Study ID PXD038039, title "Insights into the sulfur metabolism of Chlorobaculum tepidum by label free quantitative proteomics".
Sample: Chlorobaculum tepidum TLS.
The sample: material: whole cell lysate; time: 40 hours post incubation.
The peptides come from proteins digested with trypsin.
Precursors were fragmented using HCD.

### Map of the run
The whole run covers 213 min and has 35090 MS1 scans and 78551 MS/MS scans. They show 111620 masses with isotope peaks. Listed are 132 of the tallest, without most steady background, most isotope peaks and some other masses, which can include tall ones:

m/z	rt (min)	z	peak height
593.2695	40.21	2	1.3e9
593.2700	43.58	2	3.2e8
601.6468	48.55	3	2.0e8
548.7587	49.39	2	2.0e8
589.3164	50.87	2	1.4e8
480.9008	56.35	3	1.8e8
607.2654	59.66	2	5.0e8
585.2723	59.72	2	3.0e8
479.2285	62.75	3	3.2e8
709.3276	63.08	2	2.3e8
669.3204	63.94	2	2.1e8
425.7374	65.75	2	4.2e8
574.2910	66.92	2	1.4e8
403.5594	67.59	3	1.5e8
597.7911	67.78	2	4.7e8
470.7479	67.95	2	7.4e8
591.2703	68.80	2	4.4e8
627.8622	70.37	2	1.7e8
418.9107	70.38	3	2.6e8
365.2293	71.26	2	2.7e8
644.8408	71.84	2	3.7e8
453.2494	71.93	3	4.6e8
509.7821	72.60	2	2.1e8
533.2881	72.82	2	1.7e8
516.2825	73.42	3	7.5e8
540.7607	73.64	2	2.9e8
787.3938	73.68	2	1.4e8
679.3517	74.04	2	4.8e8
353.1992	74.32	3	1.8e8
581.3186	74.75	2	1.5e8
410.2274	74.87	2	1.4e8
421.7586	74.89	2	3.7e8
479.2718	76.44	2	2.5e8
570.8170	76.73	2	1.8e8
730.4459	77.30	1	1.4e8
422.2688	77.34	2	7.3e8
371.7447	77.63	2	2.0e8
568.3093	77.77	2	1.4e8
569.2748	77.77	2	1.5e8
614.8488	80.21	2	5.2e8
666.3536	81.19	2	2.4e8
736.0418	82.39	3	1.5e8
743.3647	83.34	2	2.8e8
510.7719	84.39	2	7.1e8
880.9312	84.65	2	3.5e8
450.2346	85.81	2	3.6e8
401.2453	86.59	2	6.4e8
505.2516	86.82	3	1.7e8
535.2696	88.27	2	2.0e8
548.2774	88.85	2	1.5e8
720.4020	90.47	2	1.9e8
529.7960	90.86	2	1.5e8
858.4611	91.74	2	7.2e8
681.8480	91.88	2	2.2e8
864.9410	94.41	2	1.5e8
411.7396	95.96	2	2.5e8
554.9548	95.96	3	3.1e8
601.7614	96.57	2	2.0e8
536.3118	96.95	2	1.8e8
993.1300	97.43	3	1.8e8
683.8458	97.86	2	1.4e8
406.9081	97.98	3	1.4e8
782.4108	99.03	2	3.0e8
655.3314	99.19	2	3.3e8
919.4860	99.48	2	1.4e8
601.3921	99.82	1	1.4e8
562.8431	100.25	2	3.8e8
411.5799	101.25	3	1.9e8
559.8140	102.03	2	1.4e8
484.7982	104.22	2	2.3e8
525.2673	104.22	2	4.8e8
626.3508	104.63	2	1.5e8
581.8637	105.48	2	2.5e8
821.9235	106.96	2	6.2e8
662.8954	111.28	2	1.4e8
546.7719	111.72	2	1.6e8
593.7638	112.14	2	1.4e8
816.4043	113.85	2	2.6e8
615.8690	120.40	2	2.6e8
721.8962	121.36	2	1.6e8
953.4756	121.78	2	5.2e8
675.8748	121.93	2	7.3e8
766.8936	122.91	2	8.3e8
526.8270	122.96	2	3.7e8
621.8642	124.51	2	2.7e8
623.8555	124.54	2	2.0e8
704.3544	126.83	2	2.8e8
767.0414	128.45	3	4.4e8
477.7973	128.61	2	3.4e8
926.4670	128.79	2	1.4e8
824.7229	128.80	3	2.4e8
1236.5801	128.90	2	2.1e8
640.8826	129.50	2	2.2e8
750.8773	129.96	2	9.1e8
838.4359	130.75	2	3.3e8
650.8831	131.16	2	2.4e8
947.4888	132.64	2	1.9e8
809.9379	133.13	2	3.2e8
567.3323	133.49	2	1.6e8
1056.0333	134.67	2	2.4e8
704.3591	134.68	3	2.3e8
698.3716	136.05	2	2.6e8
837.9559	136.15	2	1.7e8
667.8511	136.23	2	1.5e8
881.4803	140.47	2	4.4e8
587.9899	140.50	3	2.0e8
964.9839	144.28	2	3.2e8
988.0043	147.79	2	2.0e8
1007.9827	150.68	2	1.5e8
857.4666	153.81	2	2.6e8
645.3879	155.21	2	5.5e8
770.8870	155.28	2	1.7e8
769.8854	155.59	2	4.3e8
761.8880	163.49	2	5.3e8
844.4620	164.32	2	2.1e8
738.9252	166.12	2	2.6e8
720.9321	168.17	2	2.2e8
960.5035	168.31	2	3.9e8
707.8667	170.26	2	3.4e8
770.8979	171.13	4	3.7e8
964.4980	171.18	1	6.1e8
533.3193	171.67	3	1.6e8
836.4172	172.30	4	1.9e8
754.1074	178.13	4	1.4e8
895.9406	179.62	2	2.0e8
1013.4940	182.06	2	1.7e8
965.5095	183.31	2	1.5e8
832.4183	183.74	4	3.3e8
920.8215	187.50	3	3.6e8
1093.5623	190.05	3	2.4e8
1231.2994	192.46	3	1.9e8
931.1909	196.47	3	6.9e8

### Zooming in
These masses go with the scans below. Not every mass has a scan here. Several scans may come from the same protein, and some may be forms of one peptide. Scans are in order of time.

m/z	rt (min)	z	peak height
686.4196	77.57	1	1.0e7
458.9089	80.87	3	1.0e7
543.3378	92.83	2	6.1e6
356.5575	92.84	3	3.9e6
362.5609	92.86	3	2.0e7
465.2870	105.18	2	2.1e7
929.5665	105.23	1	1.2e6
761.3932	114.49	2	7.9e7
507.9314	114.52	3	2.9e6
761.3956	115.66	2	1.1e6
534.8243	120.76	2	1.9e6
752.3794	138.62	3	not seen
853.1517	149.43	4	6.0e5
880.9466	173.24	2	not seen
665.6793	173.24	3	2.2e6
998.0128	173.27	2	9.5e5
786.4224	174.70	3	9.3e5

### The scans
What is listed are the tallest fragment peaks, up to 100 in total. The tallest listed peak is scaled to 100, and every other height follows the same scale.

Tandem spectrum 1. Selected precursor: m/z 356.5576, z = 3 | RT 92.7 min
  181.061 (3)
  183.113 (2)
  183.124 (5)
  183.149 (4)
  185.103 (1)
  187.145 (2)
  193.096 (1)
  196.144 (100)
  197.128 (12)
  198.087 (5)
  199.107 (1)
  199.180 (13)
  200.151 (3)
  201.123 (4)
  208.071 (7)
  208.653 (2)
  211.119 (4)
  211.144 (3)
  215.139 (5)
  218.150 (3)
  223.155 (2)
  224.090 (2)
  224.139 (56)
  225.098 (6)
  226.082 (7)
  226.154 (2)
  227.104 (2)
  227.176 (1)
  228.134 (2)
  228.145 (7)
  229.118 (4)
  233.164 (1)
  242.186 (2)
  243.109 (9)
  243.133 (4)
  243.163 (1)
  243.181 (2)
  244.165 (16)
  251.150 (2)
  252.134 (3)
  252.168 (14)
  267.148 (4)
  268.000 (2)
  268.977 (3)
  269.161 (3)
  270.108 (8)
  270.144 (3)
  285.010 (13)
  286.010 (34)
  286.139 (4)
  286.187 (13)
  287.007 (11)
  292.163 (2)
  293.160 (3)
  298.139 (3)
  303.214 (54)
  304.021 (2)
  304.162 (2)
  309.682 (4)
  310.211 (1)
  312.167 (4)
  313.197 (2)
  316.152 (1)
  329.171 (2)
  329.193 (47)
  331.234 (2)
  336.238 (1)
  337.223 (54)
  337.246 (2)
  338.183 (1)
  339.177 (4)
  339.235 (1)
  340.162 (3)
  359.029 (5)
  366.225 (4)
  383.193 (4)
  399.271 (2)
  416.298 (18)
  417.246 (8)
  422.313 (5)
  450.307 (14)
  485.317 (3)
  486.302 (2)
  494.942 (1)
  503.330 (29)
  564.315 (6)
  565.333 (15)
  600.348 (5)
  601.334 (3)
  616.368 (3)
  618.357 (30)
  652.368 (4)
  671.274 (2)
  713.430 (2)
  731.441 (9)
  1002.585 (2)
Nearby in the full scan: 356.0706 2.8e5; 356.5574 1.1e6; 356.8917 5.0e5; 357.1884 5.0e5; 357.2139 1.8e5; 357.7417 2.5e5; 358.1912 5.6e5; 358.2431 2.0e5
Peak annotations: no ion series assigned
Likeliest peptide: unassigned

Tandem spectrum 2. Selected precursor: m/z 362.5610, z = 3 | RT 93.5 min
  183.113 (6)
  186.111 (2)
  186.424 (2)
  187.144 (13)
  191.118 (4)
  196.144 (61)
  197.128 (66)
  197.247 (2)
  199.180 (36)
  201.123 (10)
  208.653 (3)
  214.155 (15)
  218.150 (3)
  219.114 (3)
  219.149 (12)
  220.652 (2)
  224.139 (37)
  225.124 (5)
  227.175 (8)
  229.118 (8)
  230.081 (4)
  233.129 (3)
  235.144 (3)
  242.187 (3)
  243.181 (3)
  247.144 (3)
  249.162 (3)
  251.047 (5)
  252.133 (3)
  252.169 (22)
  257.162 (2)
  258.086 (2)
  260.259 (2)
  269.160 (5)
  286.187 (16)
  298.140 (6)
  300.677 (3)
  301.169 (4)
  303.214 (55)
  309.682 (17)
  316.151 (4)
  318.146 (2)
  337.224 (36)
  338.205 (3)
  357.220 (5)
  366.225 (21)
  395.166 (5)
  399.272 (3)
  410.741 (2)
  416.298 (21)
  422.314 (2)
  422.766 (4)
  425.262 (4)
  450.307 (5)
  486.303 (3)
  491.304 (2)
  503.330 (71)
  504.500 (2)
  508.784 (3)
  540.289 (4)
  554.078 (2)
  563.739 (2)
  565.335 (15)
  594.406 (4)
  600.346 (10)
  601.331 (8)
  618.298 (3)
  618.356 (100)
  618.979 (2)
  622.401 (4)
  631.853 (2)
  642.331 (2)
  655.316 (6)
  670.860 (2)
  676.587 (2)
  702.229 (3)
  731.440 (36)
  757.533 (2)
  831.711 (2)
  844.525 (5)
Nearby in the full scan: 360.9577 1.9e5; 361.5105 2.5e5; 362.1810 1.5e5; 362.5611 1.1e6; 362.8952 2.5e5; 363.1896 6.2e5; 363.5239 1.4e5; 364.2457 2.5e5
Peak annotations: int. SI-H2O at 183.113; int. IL-CO at 199.180; int. SI at 201.123; y3²⁺ at 208.653; a2 at 214.155; b2-H2O at 224.139; b2-NH3 at 225.124; int. IL at 227.175; int. LD at 229.118; int. IK at 242.187; y4²⁺ at 252.169; y2-NH3 at 286.187; int. LDS-H2O at 298.140; y5-H2O²⁺ at 300.677; y5-NH3²⁺ at 301.169; y2 at 303.214; y5²⁺ at 309.682; int. LDS at 316.151; b3-H2O at 337.224; b3-NH3 at 338.205; y6-H2O²⁺ at 357.220; y6²⁺ at 366.225; y3-NH3 at 399.272; y3 at 416.298; y7²⁺ at 422.766; b4-H2O at 450.307; y4-NH3 at 486.303; y4 at 503.330; b5-H2O at 565.335; y5-H2O at 600.346; y5-NH3 at 601.331; y5 at 618.356; y6 at 731.440; y7 at 844.525
Likeliest peptide: QILLDSIKR (99%)
Source protein: inorganic diphosphatase (ppa, Q8KE67)

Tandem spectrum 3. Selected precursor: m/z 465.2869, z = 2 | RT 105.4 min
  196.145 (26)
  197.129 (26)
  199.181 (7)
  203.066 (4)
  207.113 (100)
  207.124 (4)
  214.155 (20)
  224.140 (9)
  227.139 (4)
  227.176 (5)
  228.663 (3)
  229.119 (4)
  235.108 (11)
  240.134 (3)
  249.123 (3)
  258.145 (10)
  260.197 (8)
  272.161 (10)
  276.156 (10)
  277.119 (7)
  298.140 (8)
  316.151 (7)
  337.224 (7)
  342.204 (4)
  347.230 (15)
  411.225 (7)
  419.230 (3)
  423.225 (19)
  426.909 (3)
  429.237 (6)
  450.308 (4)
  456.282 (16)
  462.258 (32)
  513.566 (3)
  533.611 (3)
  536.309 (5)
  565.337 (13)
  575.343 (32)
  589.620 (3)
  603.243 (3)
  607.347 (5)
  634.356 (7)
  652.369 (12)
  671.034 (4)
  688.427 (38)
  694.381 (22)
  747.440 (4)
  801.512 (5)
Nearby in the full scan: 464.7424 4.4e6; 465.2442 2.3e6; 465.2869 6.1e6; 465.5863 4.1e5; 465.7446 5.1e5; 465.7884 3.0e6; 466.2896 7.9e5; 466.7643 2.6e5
Against scan 2, this peptide measures about 156.10 Da lighter. Moved by the same mass: scan 2's y3 to 260.197 (y2 here), y4 to 347.230 (y3 here), y5 to 462.258 (y4 here), y6 to 575.343 (y5 here), y7 to 688.427 (y6 here).
Peak annotations: a2 at 214.155; b2-H2O at 224.140; y2 at 260.197; int. LDS-H2O at 298.140; int. LDS at 316.151; b3-H2O at 337.224; int. LLD at 342.204; y3 at 347.230; int. LLDS at 429.237; b4-H2O at 450.308; precursor-H2O²⁺ at 456.282; y4 at 462.258; b5-H2O at 565.337; y5 at 575.343; b6-H2O at 652.369; y6 at 688.427; y7 at 801.512
Likeliest peptide: QILLDSIK (99%)
Source protein: inorganic diphosphatase (ppa, Q8KE67)
Probable co-eluting peptide: SFSAIFEK [z=2] - b2 at 235.108; y2 at 276.156; y3 at 423.225; y4 at 536.309; y5 at 607.347; y6 at 694.381

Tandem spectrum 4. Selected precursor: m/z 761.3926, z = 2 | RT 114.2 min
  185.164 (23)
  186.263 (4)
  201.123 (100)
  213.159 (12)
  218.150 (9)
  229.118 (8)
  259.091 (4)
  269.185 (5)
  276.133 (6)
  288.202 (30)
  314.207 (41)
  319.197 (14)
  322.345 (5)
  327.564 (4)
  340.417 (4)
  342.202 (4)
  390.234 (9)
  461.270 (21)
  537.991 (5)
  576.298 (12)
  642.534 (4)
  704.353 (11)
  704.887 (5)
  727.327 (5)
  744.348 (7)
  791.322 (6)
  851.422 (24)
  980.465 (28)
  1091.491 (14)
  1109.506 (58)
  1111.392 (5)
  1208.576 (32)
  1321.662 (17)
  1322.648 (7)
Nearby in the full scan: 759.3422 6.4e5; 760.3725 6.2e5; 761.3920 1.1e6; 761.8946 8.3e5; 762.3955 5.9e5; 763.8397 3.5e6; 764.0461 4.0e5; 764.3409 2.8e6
Peak annotations: int. VL-CO at 185.164; b2 at 201.123; int. VL at 213.159; y2 at 218.150; int. VE at 229.118; int. EE at 259.091; int. FQ at 276.133; b3 at 314.207; y3 at 319.197; int. LVE at 342.202; y4 at 390.234; y5 at 461.270; y6 at 576.298; y7 at 704.353; y8 at 851.422; y9 at 980.465; y10-H2O at 1091.491; y10 at 1109.506; y11 at 1208.576; y12 at 1321.662
Likeliest peptide: TVLVEEFQDAATAK (99%)
Source protein: inorganic diphosphatase (ppa, Q8KE67)

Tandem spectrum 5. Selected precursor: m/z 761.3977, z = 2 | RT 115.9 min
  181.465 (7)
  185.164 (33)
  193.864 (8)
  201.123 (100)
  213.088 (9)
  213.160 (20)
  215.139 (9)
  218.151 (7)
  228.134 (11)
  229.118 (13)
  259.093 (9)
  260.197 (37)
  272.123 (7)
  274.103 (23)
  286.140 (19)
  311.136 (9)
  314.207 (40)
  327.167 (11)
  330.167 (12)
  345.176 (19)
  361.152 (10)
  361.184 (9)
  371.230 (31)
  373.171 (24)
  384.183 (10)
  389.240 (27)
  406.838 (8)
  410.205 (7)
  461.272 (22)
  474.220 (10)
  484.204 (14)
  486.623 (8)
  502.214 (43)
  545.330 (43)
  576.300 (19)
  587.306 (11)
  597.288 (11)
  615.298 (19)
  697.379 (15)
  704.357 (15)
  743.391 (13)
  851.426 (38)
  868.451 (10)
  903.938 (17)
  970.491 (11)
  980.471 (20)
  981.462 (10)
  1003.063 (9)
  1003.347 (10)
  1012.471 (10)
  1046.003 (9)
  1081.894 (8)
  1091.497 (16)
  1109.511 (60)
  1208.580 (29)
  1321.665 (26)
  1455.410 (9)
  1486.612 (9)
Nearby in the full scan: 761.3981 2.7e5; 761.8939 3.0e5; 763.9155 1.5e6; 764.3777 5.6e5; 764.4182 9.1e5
The same precursor as scan 4, but 2 min later. The peaks in common include scan 4's y5, y6, y7, y8, y9, y10, y11 and y12.
Peak annotations: b2 at 201.123; y2 at 218.151; b3 at 314.207; y5 at 461.272; y6 at 576.300; y7 at 704.357; y8 at 851.426; y9 at 980.471; y10-H2O at 1091.497; y10 at 1109.511; y11 at 1208.580; y12 at 1321.665
Likeliest peptide: TVLVEEFQDAATAK (90%)
Source protein: inorganic diphosphatase (ppa, Q8KE67)

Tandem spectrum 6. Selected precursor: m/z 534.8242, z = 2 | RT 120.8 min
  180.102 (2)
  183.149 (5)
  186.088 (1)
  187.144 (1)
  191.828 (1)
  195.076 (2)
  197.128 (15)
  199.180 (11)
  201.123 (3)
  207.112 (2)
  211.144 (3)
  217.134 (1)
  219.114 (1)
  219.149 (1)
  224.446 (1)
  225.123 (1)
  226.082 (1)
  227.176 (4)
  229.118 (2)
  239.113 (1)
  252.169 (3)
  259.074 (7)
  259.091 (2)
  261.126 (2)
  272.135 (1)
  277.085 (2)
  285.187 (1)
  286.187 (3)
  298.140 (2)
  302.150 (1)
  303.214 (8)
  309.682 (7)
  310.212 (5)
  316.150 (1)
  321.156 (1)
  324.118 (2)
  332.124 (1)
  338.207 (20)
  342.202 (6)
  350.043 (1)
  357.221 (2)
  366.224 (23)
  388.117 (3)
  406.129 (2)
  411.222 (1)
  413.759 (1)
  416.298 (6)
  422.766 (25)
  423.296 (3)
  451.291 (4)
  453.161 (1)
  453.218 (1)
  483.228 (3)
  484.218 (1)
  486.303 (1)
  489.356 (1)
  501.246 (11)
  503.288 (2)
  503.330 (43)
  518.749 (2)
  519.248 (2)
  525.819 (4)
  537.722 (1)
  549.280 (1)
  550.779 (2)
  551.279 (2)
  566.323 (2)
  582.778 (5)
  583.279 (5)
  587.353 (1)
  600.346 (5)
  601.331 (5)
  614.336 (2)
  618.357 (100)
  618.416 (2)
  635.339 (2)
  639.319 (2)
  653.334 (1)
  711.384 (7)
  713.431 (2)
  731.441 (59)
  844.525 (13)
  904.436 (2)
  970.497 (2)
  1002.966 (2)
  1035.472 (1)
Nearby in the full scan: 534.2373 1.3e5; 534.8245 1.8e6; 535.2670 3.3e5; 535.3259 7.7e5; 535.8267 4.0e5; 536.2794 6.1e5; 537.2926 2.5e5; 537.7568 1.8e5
Compared with scan 2, the neutral mass is about 17.03 Da lighter. Shared peaks include that scan's y4, y4²⁺, y5, y5²⁺, y6, y6²⁺, y7 and y7²⁺.
Peak annotations: a2 at 197.128; int. IL-CO at 199.180; int. SI at 201.123; b2-H2O at 207.112; b2 at 225.123; int. IL at 227.176; int. LD at 229.118; y4²⁺ at 252.169; y2-NH3 at 286.187; int. LDS-H2O at 298.140; y2 at 303.214; y5²⁺ at 309.682; a3 at 310.212; int. LDS at 316.150; b3 at 338.207; int. LLD at 342.202; y6-H2O²⁺ at 357.221; y6²⁺ at 366.224; y7-H2O²⁺ at 413.759; y3 at 416.298; y7²⁺ at 422.766; a4 at 423.296; b4 at 451.291; y4-NH3 at 486.303; y4 at 503.330; precursor-H2O²⁺ at 525.819; b5 at 566.323; y5-H2O at 600.346; y5-NH3 at 601.331; y5 at 618.357; b6-H2O at 635.339; y6-H2O at 713.431; y6 at 731.441; y7 at 844.525
Likeliest peptide: (pyro)-QILLDSIKR (99%)
Source protein: inorganic diphosphatase (ppa, Q8KE67)

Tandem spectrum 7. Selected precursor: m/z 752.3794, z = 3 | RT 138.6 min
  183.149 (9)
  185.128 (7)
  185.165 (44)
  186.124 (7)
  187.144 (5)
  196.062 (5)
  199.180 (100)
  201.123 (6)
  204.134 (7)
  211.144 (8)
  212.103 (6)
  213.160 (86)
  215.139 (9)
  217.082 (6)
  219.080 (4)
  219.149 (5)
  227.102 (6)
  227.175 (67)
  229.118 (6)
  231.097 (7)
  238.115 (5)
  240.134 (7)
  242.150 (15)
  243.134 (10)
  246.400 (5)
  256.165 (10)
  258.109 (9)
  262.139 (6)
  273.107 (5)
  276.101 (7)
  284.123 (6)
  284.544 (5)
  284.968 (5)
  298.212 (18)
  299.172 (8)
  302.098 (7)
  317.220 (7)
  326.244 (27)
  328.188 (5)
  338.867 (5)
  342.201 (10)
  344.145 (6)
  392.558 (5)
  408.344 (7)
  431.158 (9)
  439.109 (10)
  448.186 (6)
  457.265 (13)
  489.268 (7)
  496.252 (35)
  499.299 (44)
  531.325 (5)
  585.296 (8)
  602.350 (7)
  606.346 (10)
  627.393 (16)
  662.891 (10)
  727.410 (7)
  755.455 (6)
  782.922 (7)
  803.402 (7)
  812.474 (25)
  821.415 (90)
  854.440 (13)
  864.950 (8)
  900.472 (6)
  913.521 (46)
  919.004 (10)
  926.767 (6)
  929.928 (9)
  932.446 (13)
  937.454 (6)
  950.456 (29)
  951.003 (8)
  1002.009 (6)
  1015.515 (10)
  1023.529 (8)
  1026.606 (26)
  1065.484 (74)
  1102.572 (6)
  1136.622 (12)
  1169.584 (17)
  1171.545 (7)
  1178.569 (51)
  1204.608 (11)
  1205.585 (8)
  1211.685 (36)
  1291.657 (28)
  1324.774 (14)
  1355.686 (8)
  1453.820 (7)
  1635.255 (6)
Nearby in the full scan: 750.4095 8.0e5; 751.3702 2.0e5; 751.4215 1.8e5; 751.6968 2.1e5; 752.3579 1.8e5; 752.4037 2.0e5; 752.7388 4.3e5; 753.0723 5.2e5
Peak annotations: y2-H2O at 186.124; a2 at 199.180; y2 at 204.134; b2 at 227.175; b3 at 298.212; y3 at 317.220; y5 at 489.268; y11²⁺ at 585.296; y6 at 602.350; y8 at 854.440; y18²⁺ at 929.928; y11 at 1169.584; y13 at 1355.686
Likeliest peptide: IIAVAADDMSVSDIHDIGDLGK (90%)
Source protein: inorganic diphosphatase (ppa, Q8KE67)
Probable co-eluting peptide: LLETAM(ox)QELGQITGQKPQVR [z=3] - b4 at 457.265; y4 at 499.299; y5 at 627.393; y6 at 755.455; b7 at 803.402; y7 at 812.474; y8 at 913.521; b8 at 932.446; y9 at 1026.606; y11 at 1211.685; y12 at 1324.774; y13 at 1453.820

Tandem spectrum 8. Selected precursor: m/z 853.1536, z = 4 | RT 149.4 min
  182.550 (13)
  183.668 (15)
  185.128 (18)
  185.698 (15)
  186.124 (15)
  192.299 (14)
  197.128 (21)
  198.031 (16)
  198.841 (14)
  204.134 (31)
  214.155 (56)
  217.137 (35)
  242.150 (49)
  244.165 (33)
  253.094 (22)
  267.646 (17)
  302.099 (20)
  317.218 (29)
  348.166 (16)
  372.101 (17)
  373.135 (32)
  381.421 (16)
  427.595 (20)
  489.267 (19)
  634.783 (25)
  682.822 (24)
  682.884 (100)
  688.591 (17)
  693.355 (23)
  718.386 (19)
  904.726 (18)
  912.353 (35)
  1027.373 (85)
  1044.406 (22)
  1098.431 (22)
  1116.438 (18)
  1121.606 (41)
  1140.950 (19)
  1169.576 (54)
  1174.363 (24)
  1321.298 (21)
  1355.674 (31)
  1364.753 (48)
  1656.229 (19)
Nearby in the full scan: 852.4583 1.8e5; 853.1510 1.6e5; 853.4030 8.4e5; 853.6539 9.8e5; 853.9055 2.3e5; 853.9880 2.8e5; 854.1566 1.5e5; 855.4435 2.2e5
Compared with scan 7, the neutral mass is about 1154.47 Da heavier. Shared peaks include that scan's y2, y3, y5, y11 and y13.
Peak annotations: y2-H2O at 186.124; y2 at 204.134; a2 at 217.137; int. AVA at 242.150; int. ADD at 302.099; y3 at 317.218; int. AADD at 373.135; y5 at 489.267; b11²⁺ at 634.783; b8 at 912.353; b9 at 1027.373; y11 at 1169.576; y13 at 1355.674
Likeliest peptide: MIDHGENDDKIIAVAADDMSVSDIHDIGDLGK (90%)
Source protein: inorganic diphosphatase (ppa, Q8KE67)

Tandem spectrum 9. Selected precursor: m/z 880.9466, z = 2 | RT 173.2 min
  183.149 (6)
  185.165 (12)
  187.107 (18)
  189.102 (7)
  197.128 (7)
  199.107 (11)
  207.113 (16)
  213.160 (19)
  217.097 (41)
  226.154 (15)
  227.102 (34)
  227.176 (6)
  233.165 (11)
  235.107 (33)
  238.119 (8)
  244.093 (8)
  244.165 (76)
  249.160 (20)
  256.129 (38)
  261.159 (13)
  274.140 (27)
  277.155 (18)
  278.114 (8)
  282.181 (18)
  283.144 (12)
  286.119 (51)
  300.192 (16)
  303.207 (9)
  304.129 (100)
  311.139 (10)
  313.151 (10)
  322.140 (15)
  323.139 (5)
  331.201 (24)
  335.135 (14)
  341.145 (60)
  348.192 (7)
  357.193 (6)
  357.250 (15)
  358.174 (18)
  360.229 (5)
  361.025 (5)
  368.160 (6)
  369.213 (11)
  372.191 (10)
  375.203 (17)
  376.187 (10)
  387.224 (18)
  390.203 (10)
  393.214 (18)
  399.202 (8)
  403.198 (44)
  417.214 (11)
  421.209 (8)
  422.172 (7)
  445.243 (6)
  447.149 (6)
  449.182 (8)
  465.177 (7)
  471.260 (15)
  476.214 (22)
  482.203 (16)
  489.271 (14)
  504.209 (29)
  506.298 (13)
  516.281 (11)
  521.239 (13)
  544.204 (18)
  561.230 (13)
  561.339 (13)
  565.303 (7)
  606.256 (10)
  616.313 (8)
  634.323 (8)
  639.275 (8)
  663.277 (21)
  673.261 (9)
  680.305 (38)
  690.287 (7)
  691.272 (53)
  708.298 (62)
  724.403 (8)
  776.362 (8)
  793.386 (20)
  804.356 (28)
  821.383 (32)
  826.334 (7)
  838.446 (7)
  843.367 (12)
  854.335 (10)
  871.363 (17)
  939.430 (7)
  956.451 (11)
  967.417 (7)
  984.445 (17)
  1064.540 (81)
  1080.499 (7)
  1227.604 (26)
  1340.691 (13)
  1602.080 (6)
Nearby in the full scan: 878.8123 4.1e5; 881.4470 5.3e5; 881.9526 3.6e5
Peak annotations: a2 at 207.113; b2-H2O at 217.097; y2-H2O at 226.154; b2 at 235.107; y2 at 244.165; int. SSV-H2O at 256.129; int. SSV at 274.140; int. SVL-H2O at 282.181; int. SVL at 300.192; b3-H2O at 304.129; b3 at 322.140; int. NYG at 335.135; int. PEN at 341.145; y3 at 357.250; int. YGF at 368.160; int. SSVL at 387.224; a4 at 393.214; b4-H2O at 403.198; b4 at 421.209; int. NYGF at 482.203; int. YPEN at 504.209; b5-H2O at 516.281; int. PENYG at 561.230; y5 at 561.339; int. PENYGF at 708.298; y6 at 724.403; y7 at 838.446; y9 at 1064.540; y10 at 1227.604; y11 at 1340.691
Likeliest peptide: FSSVLYPENYGFIPK (99%)
Source protein: inorganic diphosphatase (ppa, Q8KE67)

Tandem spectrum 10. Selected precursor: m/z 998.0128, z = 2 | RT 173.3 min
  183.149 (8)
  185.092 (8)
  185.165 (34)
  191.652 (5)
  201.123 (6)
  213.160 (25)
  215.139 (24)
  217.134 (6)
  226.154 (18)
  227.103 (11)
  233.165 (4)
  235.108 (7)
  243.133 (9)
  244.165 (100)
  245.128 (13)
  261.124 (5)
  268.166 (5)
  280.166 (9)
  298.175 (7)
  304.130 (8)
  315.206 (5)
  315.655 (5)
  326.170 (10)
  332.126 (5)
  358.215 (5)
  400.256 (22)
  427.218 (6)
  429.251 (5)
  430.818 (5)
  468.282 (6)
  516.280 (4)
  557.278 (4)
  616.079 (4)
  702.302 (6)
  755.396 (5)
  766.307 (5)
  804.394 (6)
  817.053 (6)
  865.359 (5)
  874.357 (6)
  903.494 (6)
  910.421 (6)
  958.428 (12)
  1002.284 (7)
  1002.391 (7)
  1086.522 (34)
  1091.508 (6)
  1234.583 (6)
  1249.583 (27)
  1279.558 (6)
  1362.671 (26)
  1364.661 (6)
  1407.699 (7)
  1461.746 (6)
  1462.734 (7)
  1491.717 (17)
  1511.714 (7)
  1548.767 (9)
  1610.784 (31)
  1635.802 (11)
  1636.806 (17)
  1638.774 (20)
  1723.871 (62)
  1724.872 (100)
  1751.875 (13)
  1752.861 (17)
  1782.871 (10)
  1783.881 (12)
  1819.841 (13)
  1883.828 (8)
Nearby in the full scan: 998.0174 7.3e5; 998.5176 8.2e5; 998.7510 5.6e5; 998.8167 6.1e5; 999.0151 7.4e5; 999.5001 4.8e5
Peak annotations: a2 at 185.165; b2 at 213.160; y2-H2O at 226.154; y2 at 244.165; int. FIP at 358.215; b4-H2O at 429.251; b5-H2O at 516.280; y9 at 1086.522; y10 at 1249.583; y11 at 1362.671; y12 at 1461.746; b13 at 1491.717; y13 at 1548.767; a14 at 1610.784; y14 at 1635.802; y14 13C at 1636.806; b14 at 1638.774; a15 at 1723.871; a15 13C at 1724.872; b15 at 1751.875; y15 at 1782.871; y15 13C at 1783.881
Likeliest peptide: VLFSSVLYPENYGFIPK plus a sodium ion in place of a proton (+21.982 Da), site not determined (90%)
Source protein: inorganic diphosphatase (ppa, Q8KE67)

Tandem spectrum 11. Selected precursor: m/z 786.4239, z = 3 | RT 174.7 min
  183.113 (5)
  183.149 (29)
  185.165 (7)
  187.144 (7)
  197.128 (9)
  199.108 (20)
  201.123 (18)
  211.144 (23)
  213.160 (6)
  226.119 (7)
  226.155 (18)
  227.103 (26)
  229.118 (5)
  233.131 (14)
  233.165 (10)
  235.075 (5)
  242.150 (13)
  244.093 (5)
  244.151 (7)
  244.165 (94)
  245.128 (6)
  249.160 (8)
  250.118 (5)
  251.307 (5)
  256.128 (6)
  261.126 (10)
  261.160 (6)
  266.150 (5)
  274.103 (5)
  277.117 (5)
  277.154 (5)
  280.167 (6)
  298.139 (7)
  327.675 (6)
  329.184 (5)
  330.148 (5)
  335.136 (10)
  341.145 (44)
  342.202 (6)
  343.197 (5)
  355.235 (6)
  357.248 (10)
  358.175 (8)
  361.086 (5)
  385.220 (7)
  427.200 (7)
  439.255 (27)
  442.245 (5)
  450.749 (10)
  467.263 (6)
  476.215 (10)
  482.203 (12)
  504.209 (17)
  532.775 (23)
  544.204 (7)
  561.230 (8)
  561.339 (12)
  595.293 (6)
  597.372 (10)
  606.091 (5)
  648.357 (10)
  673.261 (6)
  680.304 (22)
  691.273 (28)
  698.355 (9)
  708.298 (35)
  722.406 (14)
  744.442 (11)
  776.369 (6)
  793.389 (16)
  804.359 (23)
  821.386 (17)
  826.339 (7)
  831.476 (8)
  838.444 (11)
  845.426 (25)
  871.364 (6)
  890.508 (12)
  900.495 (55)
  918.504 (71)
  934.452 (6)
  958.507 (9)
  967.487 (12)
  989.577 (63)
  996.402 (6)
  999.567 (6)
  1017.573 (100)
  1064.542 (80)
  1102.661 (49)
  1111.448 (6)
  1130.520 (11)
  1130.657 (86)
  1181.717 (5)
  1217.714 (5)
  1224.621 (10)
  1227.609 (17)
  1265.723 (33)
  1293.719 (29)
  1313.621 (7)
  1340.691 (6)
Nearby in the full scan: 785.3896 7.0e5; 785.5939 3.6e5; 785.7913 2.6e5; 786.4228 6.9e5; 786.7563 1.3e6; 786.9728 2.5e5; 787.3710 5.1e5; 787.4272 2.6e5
Relative to scan 9, the neutral mass is about 596.37 Da heavier. Recurring here: scan 9's y2, y3, y5, y7, y9, y10 and y11. Shifted by that mass: scan 9's b2 to 831.476 (b7 here), b3 to 918.504 (b8 here), b4 to 1017.573 (b9 here).
Peak annotations: int. IP-CO at 183.149; int. VL-CO at 185.165; int. PE-CO at 199.108; a2 at 201.123; int. IP at 211.144; int. VL at 213.160; y2-H2O at 226.155; int. PE at 227.103; b2 at 229.118; int. YP-CO at 233.131; int. LF-CO at 233.165; int. EN at 244.093; y4-NH3²⁺ at 244.151; y2 at 244.165; int. LY-CO at 249.160; int. YP at 261.126; int. LF at 261.160; int. LY at 277.154; int. NYG at 335.136; int. PEN at 341.145; y3 at 357.248; b3 at 385.220; b8-H2O²⁺ at 450.749; b4-NH3 at 467.263; int. NYGF at 482.203; int. YPEN at 504.209; y9²⁺ at 532.775; int. PENYG at 561.230; y5 at 561.339; b5 at 597.372; int. PENYGF at 708.298; b6 at 744.442; b7 at 831.476; y7 at 838.444; a8 at 890.508; b8-H2O at 900.495; b8 at 918.504; y8 at 967.487; a9 at 989.577; b9-H2O at 999.567; b9 at 1017.573; y9 at 1064.542; a10 at 1102.661; b10 at 1130.657; y10 at 1227.609; a11 at 1265.723; b11 at 1293.719; y11 at 1340.691
Likeliest peptide: LDRVLFSSVLYPENYGFIPK (99%)
Source protein: inorganic diphosphatase (ppa, Q8KE67)

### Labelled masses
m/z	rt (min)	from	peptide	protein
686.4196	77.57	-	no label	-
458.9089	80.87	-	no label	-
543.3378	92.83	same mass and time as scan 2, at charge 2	QILLDSIKR	ppa
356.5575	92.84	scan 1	no label	-
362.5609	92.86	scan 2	QILLDSIKR	ppa
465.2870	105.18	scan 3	QILLDSIK	ppa
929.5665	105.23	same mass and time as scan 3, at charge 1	QILLDSIK	ppa
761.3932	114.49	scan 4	TVLVEEFQDAATAK	ppa
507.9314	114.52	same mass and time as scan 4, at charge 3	TVLVEEFQDAATAK	ppa
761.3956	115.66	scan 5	TVLVEEFQDAATAK	ppa
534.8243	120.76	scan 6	(pyro)-QILLDSIKR	ppa
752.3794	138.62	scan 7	IIAVAADDMSVSDIHDIGDLGK	ppa
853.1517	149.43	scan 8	MIDHGENDDKIIAVAADDMSVSDIHDIGDLGK	ppa
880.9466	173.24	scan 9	FSSVLYPENYGFIPK	ppa
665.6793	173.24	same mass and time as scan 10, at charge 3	VLFSSVLYPENYGFIPK, carrying a sodium ion in place of a proton (+21.982 Da) at an undetermined site	ppa
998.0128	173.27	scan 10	VLFSSVLYPENYGFIPK with a sodium ion in place of a proton (+21.982 Da); the site is not settled	ppa
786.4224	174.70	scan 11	LDRVLFSSVLYPENYGFIPK	ppa

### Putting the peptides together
- Scans 2, 3, 4, 5, 6, 7, 8, 9, 10 and 11: 8 peptides of inorganic diphosphatase (ppa, Q8KE67). These scans cover residues 4-23, 58-89 and 109-131 of its 137 residues.